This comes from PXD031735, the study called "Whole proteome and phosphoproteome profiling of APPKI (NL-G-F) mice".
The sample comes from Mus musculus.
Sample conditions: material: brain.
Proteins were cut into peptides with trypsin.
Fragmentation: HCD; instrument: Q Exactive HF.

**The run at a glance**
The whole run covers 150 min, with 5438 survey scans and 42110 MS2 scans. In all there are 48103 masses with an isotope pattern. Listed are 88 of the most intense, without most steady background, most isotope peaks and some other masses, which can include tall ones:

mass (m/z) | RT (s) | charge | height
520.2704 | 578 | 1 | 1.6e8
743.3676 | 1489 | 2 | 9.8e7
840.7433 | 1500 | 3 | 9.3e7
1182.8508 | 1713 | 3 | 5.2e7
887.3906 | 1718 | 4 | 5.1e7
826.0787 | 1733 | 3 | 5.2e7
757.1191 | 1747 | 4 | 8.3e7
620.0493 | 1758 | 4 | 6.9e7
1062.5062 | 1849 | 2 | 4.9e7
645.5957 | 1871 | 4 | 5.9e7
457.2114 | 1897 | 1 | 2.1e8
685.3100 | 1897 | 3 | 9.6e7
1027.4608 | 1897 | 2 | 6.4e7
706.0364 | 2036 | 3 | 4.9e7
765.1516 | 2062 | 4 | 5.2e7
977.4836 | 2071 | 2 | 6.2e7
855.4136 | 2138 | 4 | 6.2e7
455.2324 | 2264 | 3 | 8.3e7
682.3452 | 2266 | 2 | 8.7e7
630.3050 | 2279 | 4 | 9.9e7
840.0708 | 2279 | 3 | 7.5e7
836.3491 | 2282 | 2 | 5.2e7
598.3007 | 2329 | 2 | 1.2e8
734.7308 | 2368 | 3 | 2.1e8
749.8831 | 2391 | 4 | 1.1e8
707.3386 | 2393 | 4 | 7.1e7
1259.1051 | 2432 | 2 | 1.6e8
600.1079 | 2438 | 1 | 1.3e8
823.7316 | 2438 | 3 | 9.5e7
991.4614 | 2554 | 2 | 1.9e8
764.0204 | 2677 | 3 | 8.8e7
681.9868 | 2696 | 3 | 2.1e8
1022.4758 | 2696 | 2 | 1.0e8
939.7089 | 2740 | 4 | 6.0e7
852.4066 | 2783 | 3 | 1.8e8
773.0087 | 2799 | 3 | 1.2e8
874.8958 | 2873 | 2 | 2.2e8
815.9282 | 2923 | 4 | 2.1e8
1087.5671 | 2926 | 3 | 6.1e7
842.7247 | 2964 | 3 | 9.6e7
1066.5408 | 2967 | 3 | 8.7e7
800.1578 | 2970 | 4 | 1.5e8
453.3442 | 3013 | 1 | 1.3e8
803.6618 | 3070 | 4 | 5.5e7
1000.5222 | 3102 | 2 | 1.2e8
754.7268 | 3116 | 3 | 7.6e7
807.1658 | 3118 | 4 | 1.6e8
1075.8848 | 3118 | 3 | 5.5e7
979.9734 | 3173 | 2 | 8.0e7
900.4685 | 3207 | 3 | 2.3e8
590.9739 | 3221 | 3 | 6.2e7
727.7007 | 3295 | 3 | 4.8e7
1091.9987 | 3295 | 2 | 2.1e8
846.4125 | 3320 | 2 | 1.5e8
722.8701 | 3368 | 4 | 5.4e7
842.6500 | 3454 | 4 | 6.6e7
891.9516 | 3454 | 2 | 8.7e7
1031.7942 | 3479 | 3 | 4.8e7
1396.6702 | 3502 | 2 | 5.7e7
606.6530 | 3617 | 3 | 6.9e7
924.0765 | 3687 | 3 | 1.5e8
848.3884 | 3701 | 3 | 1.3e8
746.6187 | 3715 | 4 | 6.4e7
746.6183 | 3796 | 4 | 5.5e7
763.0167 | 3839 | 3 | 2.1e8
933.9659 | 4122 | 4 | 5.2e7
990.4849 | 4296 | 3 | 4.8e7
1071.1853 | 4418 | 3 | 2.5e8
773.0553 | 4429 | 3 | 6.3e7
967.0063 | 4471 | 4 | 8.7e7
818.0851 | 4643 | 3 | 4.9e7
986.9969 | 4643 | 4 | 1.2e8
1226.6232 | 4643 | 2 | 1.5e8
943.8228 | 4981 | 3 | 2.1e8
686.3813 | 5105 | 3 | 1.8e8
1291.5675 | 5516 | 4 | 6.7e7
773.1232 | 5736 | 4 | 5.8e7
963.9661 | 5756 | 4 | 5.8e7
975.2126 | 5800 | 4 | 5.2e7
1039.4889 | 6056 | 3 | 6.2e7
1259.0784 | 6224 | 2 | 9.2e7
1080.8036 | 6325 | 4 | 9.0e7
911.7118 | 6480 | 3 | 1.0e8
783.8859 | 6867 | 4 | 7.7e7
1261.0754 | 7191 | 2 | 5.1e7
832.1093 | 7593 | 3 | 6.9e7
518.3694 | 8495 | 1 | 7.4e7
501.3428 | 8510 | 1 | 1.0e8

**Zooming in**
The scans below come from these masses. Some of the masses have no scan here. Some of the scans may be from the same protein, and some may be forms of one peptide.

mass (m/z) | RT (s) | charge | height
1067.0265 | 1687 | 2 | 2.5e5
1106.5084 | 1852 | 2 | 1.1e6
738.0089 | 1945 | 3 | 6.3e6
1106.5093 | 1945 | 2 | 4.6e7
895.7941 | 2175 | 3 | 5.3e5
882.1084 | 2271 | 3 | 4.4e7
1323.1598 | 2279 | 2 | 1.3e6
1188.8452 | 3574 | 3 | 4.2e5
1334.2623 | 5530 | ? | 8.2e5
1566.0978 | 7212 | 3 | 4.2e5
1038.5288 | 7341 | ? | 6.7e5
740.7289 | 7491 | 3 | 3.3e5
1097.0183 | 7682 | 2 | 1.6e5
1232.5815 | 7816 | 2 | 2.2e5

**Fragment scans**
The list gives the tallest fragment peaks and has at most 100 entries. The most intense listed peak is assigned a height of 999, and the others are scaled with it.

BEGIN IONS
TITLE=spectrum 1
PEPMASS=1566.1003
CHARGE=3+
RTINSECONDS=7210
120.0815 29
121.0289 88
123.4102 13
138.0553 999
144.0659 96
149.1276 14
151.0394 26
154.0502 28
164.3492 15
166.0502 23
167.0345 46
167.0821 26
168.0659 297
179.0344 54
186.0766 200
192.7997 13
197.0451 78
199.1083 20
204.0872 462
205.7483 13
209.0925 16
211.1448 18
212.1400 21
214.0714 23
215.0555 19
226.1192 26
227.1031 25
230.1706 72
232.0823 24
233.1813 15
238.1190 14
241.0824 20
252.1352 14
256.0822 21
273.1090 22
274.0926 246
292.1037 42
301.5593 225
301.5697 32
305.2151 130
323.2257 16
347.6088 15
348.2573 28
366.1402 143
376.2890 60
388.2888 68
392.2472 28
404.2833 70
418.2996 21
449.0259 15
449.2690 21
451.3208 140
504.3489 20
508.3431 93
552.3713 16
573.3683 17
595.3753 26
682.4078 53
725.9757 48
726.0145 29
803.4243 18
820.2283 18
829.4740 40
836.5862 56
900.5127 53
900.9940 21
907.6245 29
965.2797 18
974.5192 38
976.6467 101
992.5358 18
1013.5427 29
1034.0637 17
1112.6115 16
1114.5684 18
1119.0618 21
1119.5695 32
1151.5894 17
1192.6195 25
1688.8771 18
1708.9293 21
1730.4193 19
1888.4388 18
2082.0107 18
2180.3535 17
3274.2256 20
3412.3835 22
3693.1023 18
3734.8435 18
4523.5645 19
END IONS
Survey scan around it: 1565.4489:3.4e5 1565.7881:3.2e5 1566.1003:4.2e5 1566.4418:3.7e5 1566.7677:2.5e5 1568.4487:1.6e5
Peak annotations: y1 (451.3208), y2 (508.3431), y3 (595.3753), y4 (682.4078), y5 (829.4740), y6 (900.5127), y8 (1192.6195), b1 (404.2833), b2 (836.5862), b3 (907.6245), b4-H3PO4 (976.6467), a1 (376.2890), Imm-F (120.0815), intact tag (305.2151)
ID: [TMTpro]-VK[TMTpro]AS[Phospho]PIT[Phospho]N[Deamidated]DGEDEFVPSDGLDK[TMTpro]DEYAFSSGK[TMTpro] via the M+1 peak
Match confidence: tentative, 45%
Alternative assignments: [TMTpro]-VK[TMTpro]AS[Phospho]PITNDGEDEFVPS[Phospho]DGLDK[TMTpro]DEYAFSSGK[TMTpro] via the M+2 peak, speculative, 25%; [TMTpro]-VK[TMTpro]AS[Phospho]PIT[Phospho]NDGEDEFVPSDGLDK[TMTpro]DEYAFSSGK[TMTpro] via the M+2 peak, speculative, 15%; another sequence or form, speculative, 15%
From: DNA topoisomerase 2-beta (Top2b, Q64511)

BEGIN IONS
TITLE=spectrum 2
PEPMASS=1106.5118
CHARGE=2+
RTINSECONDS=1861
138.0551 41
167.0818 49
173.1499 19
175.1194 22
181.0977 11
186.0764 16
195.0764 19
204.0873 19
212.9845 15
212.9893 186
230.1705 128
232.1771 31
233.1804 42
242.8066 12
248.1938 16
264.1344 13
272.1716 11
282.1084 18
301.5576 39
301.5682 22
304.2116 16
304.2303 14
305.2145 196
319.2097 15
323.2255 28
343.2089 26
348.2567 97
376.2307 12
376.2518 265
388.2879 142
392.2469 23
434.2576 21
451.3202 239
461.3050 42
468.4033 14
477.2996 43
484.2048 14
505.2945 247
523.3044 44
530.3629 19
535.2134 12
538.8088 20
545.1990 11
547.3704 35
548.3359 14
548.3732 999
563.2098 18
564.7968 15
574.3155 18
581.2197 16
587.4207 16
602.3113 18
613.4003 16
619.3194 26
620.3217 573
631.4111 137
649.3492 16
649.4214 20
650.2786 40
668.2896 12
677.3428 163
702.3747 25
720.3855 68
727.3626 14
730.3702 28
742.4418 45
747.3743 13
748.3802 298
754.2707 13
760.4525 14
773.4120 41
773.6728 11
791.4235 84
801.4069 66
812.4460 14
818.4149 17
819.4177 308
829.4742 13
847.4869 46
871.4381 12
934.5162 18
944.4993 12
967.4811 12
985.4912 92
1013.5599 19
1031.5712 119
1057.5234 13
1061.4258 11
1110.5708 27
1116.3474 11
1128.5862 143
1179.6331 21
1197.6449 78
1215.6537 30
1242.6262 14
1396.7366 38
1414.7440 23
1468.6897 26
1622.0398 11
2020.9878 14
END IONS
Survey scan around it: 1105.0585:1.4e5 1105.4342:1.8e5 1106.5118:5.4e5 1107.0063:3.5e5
Peak annotations: y1 (451.3202), y2 (548.3732), b1 (376.2518), b2 (505.2945), b3 (620.3217), b4 (677.3428), b5 (748.3802), b6 (819.4177), y2-H2O (530.3629), y3-H3PO4 (631.4111), y4-H3PO4 (760.4525), y5-H3PO4 (847.4869), y6-H3PO4 (934.5162), y7-H3PO4 (1031.5712), b3-H2O (602.3113), b5-H2O (730.3702), b6-H2O (801.4069), b8-H3PO4 (985.4912), a1 (348.2567), a2 (477.2996), a4 (649.3492), a5 (720.3855), a6 (791.4235), precursor-H3PO4 2+ (1057.5234), intact tag (305.2145)
ID: [TMTpro]-AEDGAAPS[Phospho]PSSET[Phospho]PK[TMTpro]
Match confidence: tentative, 60%
Alternative assignments: [TMTpro]-AEDGAAPS[Phospho]PSS[Phospho]ETPK[TMTpro], speculative, 30%
Positional isomers that this scan does not fully resolve.
From: Myristoylated alanine-rich C-kinase substrate (Marcks, P26645)

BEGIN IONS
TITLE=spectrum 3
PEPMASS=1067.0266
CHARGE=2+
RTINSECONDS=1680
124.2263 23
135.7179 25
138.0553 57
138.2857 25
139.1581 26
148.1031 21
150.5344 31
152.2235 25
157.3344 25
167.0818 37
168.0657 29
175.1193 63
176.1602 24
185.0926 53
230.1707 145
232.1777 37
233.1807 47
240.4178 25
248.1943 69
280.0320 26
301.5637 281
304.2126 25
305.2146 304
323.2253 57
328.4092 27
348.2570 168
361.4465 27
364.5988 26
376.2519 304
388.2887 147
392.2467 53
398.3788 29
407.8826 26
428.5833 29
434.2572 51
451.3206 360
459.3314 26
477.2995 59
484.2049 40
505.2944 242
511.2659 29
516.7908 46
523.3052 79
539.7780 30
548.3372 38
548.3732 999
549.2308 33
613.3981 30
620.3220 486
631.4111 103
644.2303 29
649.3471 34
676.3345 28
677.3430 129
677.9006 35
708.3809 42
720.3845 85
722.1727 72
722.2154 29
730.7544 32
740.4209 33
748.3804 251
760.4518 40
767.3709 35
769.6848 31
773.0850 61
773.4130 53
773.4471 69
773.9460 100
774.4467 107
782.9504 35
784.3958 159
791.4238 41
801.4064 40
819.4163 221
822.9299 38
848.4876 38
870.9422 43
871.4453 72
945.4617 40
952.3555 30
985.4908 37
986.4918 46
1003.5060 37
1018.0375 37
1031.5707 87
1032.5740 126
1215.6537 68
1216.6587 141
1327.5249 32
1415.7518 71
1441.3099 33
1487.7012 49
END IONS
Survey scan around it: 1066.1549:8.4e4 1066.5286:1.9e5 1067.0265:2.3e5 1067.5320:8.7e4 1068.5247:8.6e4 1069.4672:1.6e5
Peak annotations: y1 (451.3206), y2 (548.3732), y5 (945.4617), b1 (376.2519), b2 (505.2944), b3 (620.3220), b4 (677.3430), b5 (748.3804), b6 (819.4163), b8 (1003.5060), y3-H3PO4 (631.4111), y4-H3PO4 (760.4518), y7-H3PO4 (1031.5707), y9-H3PO4 (1215.6537), b6-H2O (801.4064), b8-H2O (985.4908), a1 (348.2570), a2 (477.2995), a4 (649.3471), a5 (720.3845), a6 (791.4238), internal PS-H2O (167.0818), internal PS (185.0926), intact tag (305.2146), b8-H2O M+1 (986.4918), y7-H3PO4 M+1 (1032.5740), y9-H3PO4 M+1 (1216.6587)
ID: [TMTpro]-AEDGAAPSPSSET[Phospho]PK[TMTpro] via the M+1 peak
Match confidence: good, 90%
Alternative assignments: [TMTpro]-AEDGAAPSPSS[Phospho]ETPK[TMTpro] via the M+1 peak, speculative, 5%
Positional isomers that this scan does not fully resolve.
From: Myristoylated alanine-rich C-kinase substrate (Marcks, P26645)

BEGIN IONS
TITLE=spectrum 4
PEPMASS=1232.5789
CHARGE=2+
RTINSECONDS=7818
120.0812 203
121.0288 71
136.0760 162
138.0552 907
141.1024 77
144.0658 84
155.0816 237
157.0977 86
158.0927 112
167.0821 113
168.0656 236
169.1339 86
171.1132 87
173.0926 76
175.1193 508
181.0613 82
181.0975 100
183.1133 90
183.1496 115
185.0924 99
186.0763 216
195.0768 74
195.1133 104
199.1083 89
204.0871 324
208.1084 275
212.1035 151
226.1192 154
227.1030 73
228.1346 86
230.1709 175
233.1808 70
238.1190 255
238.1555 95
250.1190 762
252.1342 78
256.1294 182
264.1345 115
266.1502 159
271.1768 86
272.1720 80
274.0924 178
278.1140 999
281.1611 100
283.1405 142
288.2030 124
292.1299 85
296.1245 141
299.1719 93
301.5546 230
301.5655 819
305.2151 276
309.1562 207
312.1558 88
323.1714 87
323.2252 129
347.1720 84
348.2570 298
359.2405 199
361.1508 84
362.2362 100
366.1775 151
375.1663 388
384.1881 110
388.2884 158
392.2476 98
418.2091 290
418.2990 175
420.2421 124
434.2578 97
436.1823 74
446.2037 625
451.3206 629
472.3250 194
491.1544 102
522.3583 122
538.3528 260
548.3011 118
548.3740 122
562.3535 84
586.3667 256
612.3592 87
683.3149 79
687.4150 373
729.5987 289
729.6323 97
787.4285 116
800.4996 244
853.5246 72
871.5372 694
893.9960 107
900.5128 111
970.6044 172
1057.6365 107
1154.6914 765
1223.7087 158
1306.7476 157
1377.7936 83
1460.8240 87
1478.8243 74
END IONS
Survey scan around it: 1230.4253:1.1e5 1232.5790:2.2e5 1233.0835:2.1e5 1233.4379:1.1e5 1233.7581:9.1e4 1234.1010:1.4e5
Peak annotations: y1 (175.1193), y2 (288.2030), y3 (359.2405), y4 (472.3250), y5 (586.3667), y6 (687.4150), y7 (800.4996), y8 (871.5372), y9 (970.6044), y10 (1057.6365), y11 (1154.6914), b4 (491.1544), y1-NH3 (158.0927), y2-NH3 (271.1768), y8-H2O (853.5246), y12-H3PO4 (1223.7087), y12-H3PO4 2+ (612.3592), y15-H3PO4 (1478.8243), b3-H3PO4 (296.1245), internal APG (226.1192), internal PGT-H2O (238.1190), internal PGT (256.1294), internal PPA (266.1502), internal NLA (299.1719), internal PAPG (323.1714), internal PGTAG (384.1881)
ID: [Acetyl]-SS[Phospho]PPAPGTAGPTS[Phospho]PSVALTNLALR
Match confidence: fair, 80%
Alternative assignments: [Acetyl]-S[Phospho]SPPAPGTAGPTS[Phospho]PSVALTNLALR, speculative, 15%
Positional isomers that this scan does not fully resolve.
From: Serine and arginine-rich splicing factor 11 (Srsf11, E9Q6E5)

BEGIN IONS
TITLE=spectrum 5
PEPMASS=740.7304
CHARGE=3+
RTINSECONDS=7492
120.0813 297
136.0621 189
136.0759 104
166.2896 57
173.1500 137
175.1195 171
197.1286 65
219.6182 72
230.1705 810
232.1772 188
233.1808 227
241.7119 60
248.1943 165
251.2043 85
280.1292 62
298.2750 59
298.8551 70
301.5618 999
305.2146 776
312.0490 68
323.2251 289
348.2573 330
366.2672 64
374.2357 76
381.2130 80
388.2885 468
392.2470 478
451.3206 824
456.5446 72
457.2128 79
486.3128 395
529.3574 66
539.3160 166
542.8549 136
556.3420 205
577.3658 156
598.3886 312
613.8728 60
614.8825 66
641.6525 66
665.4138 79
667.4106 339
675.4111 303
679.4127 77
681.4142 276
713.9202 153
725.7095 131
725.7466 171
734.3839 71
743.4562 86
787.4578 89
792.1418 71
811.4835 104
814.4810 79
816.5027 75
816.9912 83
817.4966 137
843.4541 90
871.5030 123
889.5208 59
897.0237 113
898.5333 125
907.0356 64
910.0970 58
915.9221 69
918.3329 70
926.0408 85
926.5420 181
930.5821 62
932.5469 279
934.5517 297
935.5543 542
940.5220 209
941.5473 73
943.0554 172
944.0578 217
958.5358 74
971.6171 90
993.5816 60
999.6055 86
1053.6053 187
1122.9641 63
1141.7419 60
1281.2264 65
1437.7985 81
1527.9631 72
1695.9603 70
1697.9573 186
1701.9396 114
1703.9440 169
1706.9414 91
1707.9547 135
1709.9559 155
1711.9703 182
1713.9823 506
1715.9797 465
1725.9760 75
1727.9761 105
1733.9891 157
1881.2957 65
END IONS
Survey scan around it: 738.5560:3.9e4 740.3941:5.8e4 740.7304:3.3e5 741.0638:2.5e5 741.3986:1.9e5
Peak annotations: y1 (451.3206), y2 (598.3886), b1 (392.2470), b2 (539.3160), b3 (971.6171), b3 2+ (486.3128), b4 2+ (542.8549), y3-H3PO4 (667.4106), y4-H3PO4 (814.4810), y5-H3PO4 (871.5030), b5-H3PO4 2+ (577.3658), b7-H3PO4 2+ (679.4127), Imm-F (120.0813), intact tag (305.2146)
ID: [TMTpro]-SFK[TMTpro]LS[Phospho]GFS[Phospho]FK[TMTpro]
Match confidence: firm, 99%
Alternative assignments: nothing close
From: Myristoylated alanine-rich C-kinase substrate (Marcks, P26645)

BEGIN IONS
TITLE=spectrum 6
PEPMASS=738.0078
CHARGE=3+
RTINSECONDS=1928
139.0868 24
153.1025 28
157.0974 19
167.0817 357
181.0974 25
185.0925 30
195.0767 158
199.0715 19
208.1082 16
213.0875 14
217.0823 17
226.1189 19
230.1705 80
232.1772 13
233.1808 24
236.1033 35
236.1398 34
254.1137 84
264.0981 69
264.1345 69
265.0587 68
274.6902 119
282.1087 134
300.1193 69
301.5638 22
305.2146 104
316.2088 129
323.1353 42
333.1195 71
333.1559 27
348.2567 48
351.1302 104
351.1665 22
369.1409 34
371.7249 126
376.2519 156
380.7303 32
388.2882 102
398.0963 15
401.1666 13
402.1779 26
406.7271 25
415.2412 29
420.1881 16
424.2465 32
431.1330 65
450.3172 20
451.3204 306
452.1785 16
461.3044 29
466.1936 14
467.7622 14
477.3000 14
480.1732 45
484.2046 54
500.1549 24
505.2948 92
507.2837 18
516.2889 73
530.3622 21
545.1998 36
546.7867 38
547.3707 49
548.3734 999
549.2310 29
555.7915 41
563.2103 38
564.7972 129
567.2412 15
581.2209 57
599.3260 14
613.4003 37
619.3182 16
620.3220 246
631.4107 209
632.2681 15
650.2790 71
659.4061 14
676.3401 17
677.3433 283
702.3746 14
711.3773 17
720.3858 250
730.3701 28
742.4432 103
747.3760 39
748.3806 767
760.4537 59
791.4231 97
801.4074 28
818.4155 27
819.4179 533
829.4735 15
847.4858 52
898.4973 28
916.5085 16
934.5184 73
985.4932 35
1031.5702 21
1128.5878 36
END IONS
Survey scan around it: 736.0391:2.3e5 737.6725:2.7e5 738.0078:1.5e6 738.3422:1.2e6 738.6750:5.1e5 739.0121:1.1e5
Peak annotations: y1 (451.3204), y2 (548.3734), y2 2+ (274.6902), b1 (376.2519), b2 (505.2948), b3 (620.3220), b4 (677.3433), b5 (748.3806), b6 (819.4179), y2-H2O (530.3622), y3-H3PO4 (631.4107), y3-H2O (711.3773), y3-H3PO4 2+ (316.2088), y4-H3PO4 (760.4537), y4-H3PO4 2+ (380.7303), y5-H3PO4 (847.4858), y5-H3PO4 2+ (424.2465), y6-H3PO4 (934.5184), y6-H3PO4 2+ (467.7622), y7-H3PO4 (1031.5702), y7-H3PO4 2+ (516.2889), b5-H2O (730.3701), b6-H2O (801.4074), b8-H3PO4 (985.4932), a1 (348.2567), a2 (477.3000), a5 (720.3858), a6 (791.4231), internal PS-CO (157.0974), internal PS-H2O (167.0817), internal PS (185.0925), internal SE-H2O (199.0715), internal SE (217.0823), internal PS[Phospho] (265.0587), internal SET[Phospho] (398.0963), internal PSSE (401.1666), intact tag (305.2146)
ID: [TMTpro]-AEDGAAPS[Phospho]PSSET[Phospho]PK[TMTpro]
Match confidence: firm, 99%
Alternative assignments: nothing close
From: Myristoylated alanine-rich C-kinase substrate (Marcks, P26645)

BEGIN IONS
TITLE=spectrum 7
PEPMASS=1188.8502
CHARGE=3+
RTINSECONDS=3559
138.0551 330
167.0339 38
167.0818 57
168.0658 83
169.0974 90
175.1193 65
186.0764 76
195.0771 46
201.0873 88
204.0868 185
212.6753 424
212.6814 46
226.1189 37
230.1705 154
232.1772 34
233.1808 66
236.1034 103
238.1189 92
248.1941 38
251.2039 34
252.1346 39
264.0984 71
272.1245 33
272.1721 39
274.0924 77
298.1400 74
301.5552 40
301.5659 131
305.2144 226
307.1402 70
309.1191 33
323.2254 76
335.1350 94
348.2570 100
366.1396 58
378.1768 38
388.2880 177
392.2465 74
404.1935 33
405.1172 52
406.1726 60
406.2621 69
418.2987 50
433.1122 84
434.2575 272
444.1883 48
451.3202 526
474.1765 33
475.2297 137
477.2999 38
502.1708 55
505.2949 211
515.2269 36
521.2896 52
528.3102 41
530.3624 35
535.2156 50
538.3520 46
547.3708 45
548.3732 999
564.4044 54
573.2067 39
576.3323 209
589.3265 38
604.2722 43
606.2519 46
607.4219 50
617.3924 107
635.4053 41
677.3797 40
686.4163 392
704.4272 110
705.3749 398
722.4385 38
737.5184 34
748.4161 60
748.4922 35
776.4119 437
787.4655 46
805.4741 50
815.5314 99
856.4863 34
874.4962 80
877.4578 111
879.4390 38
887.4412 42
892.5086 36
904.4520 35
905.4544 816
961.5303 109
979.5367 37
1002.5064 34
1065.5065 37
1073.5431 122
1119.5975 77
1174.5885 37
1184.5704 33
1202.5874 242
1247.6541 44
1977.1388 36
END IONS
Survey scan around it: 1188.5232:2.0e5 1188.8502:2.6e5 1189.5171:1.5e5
Peak annotations: y1 (451.3202), y2 (548.3732), y3 (635.4053), y4 (722.4385), b1 (434.2575), b2 (505.2949), b3 (576.3323), b4 (705.3749), b5 (776.4119), b6 (905.4544), b7 (1002.5064), b8 (1073.5431), b9 (1202.5874), y2-H2O (530.3624), y3-H2O (617.3924), y4-H2O (704.4272), y5-H3PO4 (805.4741), y6-H3PO4 (892.5086), y7-H3PO4 (979.5367), b6-H2O (887.4412), b9-H2O (1184.5704), a1 (406.2621), a2 (477.2999), a4 (677.3797), a5 (748.4161), a6 (877.4578), a9 (1174.5885), internal PA (169.0974), internal AE (201.0873), internal AAE (272.1245), internal AEP (298.1400), intact tag (305.2144)
ID: [TMTpro]-EAAEAEPAEPSS[Phospho]PAAEAEGAS[Phospho]ASST[Phospho]SSPK[TMTpro]
Match confidence: speculative, 25%
Alternative assignments: [TMTpro]-EAAEAEPAEPS[Phospho]S[Phospho]PAAEAEGASASST[Phospho]SSPK[TMTpro], speculative, 15%; [TMTpro]-EAAEAEPAEPSS[Phospho]PAAEAEGAS[Phospho]ASSTS[Phospho]SPK[TMTpro], speculative, 10%; [TMTpro]-EAAEAEPAEPS[Phospho]SPAAEAEGAS[Phospho]ASST[Phospho]SSPK[TMTpro], speculative, 10%; another sequence or form, tentative, 40%
Positional isomers that this scan does not fully resolve.
From: Myristoylated alanine-rich C-kinase substrate (Marcks, P26645), if the peptide is right

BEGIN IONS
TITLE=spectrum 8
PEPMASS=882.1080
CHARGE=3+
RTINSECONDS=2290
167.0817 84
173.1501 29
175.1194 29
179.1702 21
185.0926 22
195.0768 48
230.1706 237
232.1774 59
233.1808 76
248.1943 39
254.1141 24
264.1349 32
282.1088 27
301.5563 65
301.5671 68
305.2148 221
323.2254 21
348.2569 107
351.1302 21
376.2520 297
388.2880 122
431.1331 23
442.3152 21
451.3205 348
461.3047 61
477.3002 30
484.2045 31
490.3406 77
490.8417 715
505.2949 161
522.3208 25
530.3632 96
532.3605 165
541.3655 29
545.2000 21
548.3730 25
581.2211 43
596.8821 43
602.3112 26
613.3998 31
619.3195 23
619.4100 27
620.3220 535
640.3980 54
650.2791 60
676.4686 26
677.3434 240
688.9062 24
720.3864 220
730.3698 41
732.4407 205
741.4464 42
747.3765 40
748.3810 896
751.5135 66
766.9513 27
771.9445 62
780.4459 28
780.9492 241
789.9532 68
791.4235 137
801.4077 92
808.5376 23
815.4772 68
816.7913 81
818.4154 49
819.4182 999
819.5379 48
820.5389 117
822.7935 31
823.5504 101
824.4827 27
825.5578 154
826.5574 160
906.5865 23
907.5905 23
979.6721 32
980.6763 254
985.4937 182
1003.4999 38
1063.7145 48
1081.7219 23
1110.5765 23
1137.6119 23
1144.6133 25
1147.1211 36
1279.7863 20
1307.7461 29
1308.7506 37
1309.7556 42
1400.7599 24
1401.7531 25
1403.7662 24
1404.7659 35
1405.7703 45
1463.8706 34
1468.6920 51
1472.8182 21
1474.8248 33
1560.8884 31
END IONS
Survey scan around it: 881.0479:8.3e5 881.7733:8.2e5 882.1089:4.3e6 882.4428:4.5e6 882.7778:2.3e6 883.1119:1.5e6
Against scan 6, the neutral mass is about 432.30 Da heavier. Shared peaks include scan 6's b1, b2, b3, b4, b5, b6 and y1. Moved by the same mass, divided by the ion's charge: scan 6's y2 to 980.6763 (y3 here), y2 2+ to 490.8417 (y3 2+ here).
Peak annotations: y1 (451.3205), y2 2+ (442.3152), y3 (980.6763), y3 2+ (490.8417), b1 (376.2520), b2 (505.2949), b3 (620.3220), b4 (677.3434), b5 (748.3810), b6 (819.4182), y4-H3PO4 (1063.7145), y4-H3PO4 2+ (532.3605), y5-H3PO4 2+ (596.8821), y6-H3PO4 (1279.7863), y6-H3PO4 2+ (640.3980), y8-H3PO4 (1463.8706), y8-H3PO4 2+ (732.4407), b3-H2O (602.3112), b5-H2O (730.3698), b6-H2O (801.4077), b8-H3PO4 (985.4937), a1 (348.2569), a2 (477.3002), a5 (720.3864), a6 (791.4235), internal PS-H2O (167.0817), internal PS (185.0926), internal PK[TMTpro] (530.3632), intact tag (305.2148)
ID: [TMTpro]-AEDGAAPS[Phospho]PSSET[Phospho]PK[TMTpro]K[TMTpro]
Match confidence: good, 95%
Alternative assignments: nothing close
From: Myristoylated alanine-rich C-kinase substrate (Marcks, P26645)

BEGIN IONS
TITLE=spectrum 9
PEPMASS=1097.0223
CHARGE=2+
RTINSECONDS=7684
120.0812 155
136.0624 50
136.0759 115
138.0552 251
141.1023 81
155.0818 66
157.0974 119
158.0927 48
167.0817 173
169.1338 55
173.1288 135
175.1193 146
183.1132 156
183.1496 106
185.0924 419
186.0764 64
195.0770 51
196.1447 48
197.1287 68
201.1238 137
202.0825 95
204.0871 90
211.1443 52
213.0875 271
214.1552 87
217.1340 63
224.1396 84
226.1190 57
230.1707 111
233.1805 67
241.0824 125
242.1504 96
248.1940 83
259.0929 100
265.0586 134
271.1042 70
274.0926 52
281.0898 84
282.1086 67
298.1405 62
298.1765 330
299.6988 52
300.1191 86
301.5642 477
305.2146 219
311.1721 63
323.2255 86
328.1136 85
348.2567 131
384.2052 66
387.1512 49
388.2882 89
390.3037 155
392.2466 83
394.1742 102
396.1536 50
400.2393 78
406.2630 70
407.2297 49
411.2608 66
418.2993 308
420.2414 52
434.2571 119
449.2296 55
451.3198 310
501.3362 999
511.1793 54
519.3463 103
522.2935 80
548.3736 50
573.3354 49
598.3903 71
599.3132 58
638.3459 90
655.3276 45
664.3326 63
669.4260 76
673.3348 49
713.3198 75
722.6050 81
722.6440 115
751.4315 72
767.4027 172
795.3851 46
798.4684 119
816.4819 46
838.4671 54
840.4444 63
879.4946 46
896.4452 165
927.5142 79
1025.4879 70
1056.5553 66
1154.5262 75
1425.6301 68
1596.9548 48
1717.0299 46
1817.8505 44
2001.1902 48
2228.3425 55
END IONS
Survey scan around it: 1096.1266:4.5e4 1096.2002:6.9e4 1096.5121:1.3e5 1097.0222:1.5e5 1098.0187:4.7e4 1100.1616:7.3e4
Peak annotations: y3 (396.1536), b1 (418.2993), b2 (599.3132), b4 (767.4027), b5 (896.4452), b6 (1025.4879), b7 (1154.5262), y2-H3PO4 (185.0924), y2-H2O (265.0586), y3-H3PO4 (298.1765), y4-H3PO4 (411.2608), b2-H3PO4 (501.3362), b3-H3PO4 (598.3903), b4-H3PO4 (669.4260), b5-H3PO4 (798.4684), b6-H3PO4 (927.5142), b7-H3PO4 (1056.5553), a1 (390.3037), internal PAE (298.1405), internal LLS[Phospho] (394.1742), intact tag (305.2146)
ID: [TMTpro]-LT[Phospho]PAEEESNSLQLLS[Phospho]P via the M+1 peak
Match confidence: fair, 70%
Alternative assignments: [TMTpro]-LT[Phospho]PAEEESN[Deamidated]SLQLLS[Phospho]P, speculative, 15%
A deamidated peptide is hard to tell from a heavier isotope of the unmodified one.
From: Metaxin (Mtx3, D3YTP3)

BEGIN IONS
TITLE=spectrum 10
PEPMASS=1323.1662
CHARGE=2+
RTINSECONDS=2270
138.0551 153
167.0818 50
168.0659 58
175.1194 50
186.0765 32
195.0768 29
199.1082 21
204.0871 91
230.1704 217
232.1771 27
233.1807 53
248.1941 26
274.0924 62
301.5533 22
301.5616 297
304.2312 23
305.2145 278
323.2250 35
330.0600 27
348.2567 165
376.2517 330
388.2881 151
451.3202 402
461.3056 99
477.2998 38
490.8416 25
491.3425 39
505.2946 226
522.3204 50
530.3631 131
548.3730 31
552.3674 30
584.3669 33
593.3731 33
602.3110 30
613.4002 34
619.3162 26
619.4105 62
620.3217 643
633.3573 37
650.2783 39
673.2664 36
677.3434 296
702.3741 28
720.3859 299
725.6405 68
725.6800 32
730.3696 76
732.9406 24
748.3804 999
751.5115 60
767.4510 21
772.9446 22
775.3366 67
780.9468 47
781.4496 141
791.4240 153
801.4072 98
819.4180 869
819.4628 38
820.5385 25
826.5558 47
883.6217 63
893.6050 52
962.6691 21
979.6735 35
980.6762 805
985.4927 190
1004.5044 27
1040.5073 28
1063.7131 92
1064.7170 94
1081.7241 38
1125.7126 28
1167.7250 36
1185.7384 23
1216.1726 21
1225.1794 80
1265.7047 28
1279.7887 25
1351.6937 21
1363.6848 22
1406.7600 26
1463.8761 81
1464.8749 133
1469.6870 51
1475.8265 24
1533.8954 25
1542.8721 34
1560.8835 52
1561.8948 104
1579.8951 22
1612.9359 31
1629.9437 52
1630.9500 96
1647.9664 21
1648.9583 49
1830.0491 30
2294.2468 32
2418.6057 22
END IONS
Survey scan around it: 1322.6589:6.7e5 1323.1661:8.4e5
Peak annotations: y1 (451.3202), y2 (883.6217), y3 (980.6762), b1 (376.2517), b2 (505.2946), b3 (620.3217), b4 (677.3434), b5 (748.3804), b6 (819.4180), y3-H2O (962.6691), y4-H3PO4 (1063.7131), y6-H3PO4 (1279.7887), y8-H3PO4 (1463.8761), b3-H2O (602.3110), b5-H2O (730.3696), b6-H2O (801.4072), b8-H3PO4 (985.4927), a1 (348.2567), a2 (477.2998), a5 (720.3859), a6 (791.4240), internal PK[TMTpro] (530.3631), intact tag (305.2145), y4-H3PO4 M+1 (1064.7170), y8-H3PO4 M+1 (1464.8749)
ID: [TMTpro]-AEDGAAPS[Phospho]PSSET[Phospho]PK[TMTpro]K[TMTpro] via the M+1 peak
Match confidence: tentative, 50%
Alternative assignments: [TMTpro]-AEDGAAPS[Phospho]PSS[Phospho]ETPK[TMTpro]K[TMTpro] via the M+1 peak, speculative, 35%; [TMTpro]-AEDGAAPS[Phospho]PS[Phospho]SETPK[TMTpro]K[TMTpro] via the M+1 peak, speculative, 15%
Positional isomers that this scan does not fully resolve.
From: Myristoylated alanine-rich C-kinase substrate (Marcks, P26645)

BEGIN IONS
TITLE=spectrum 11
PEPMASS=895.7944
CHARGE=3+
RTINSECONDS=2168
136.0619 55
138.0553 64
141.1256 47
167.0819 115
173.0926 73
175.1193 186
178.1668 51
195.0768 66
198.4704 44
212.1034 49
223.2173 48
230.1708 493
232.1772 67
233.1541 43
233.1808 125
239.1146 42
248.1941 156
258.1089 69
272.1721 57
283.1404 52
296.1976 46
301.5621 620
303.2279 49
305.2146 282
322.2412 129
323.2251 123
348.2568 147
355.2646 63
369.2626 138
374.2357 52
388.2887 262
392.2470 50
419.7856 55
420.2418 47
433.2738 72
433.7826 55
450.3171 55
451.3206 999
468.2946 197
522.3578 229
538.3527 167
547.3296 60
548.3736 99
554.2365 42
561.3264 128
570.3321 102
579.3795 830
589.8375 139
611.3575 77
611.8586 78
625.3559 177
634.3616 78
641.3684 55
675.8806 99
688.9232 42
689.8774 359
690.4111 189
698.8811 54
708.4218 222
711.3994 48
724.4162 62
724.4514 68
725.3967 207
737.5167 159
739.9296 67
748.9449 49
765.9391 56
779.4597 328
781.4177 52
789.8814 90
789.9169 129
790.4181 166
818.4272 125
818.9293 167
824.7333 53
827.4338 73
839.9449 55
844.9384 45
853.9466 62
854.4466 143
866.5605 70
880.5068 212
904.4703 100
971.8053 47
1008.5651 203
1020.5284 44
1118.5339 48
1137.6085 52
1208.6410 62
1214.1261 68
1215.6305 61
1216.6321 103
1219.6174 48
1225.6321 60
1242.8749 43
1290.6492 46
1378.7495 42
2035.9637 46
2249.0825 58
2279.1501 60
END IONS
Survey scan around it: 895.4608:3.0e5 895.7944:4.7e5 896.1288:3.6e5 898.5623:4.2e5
Peak annotations: y1 (451.3206), y2 (522.3578), y3 (579.3795), y4 (708.4218), y5 (779.4597), y6 (880.5068), y8 (1008.5651), y9 (1137.6085), y10 (1208.6410), b1 (737.5167), b1 2+ (369.2626), b2 (866.5605), b2 2+ (433.7826), b5 (1219.6174), y4-H2O (690.4111), b3-H3PO4 2+ (468.2946), b5-H3PO4 2+ (561.3264), b6-H3PO4 2+ (589.8375), b7-H3PO4 2+ (625.3559), b8-H3PO4 (1378.7495), b8-H3PO4 2+ (689.8774), b9-H3PO4 2+ (725.3967), b10-H3PO4 2+ (789.9169), b11-H3PO4 2+ (818.4272), b12-H3PO4 2+ (853.9466), b13-H3PO4 2+ (904.4703), internal AT (173.0926), internal EGA (258.1089), intact tag (305.2146), b10-H3PO4 2+ M+1 (790.4181), b11-H3PO4 2+ M+1 (818.9293), b12-H3PO4 2+ M+1 (854.4466)
ID: [TMTpro]-K[TMTpro]ES[Phospho]GEGAEAEGATAEGAK[TMTpro] via the M+1 peak
Match confidence: firm, 99%
Alternative assignments: nothing close
From: Myristoylated alanine-rich C-kinase substrate (Marcks, P26645)

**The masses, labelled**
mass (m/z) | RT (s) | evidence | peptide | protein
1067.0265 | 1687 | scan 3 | [TMTpro]-AEDGAAPSPSSET[Phospho]PK[TMTpro] via the M+1 peak (site uncertain) | Marcks
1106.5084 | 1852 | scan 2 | [TMTpro]-AEDGAAPS[Phospho]PSSET[Phospho]PK[TMTpro] (site uncertain) | Marcks
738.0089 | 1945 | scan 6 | [TMTpro]-AEDGAAPS[Phospho]PSSET[Phospho]PK[TMTpro] | Marcks
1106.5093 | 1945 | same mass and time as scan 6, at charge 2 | [TMTpro]-AEDGAAPS[Phospho]PSSET[Phospho]PK[TMTpro] | Marcks
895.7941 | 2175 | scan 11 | [TMTpro]-K[TMTpro]ES[Phospho]GEGAEAEGATAEGAK[TMTpro] via the M+1 peak | Marcks
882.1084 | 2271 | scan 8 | [TMTpro]-AEDGAAPS[Phospho]PSSET[Phospho]PK[TMTpro]K[TMTpro] | Marcks
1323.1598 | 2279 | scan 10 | [TMTpro]-AEDGAAPS[Phospho]PSSET[Phospho]PK[TMTpro]K[TMTpro] via the M+1 peak (site uncertain) | Marcks
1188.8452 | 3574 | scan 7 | [TMTpro]-EAAEAEPAEPSS[Phospho]PAAEAEGAS[Phospho]ASST[Phospho]SSPK[TMTpro] (only a guess) | Marcks, if the peptide is right
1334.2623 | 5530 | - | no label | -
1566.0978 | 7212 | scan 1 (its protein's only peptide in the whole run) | [TMTpro]-VK[TMTpro]AS[Phospho]PIT[Phospho]N[Deamidated]DGEDEFVPSDGLDK[TMTpro]DEYAFSSGK[TMTpro] via the M+1 peak (modification uncertain) | Top2b (rests on one peptide)
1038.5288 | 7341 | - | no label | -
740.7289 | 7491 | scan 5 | [TMTpro]-SFK[TMTpro]LS[Phospho]GFS[Phospho]FK[TMTpro] | Marcks
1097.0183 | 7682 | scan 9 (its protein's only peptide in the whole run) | [TMTpro]-LT[Phospho]PAEEESNSLQLLS[Phospho]P via the M+1 peak (uncertain) | Mtx3 (rests on one peptide)
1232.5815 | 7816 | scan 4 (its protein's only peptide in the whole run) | [Acetyl]-SS[Phospho]PPAPGTAGPTS[Phospho]PSVALTNLALR (site uncertain) | Srsf11 (rests on one peptide)

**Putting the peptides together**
- Scans 2, 3, 5, 6, 8, 10 and 11: 4 peptides of Myristoylated alanine-rich C-kinase substrate (Marcks, P26645). These scans cover residues 131-146, 156-165 and 169-186 of its 309 residues. Scan 7 may belong here too.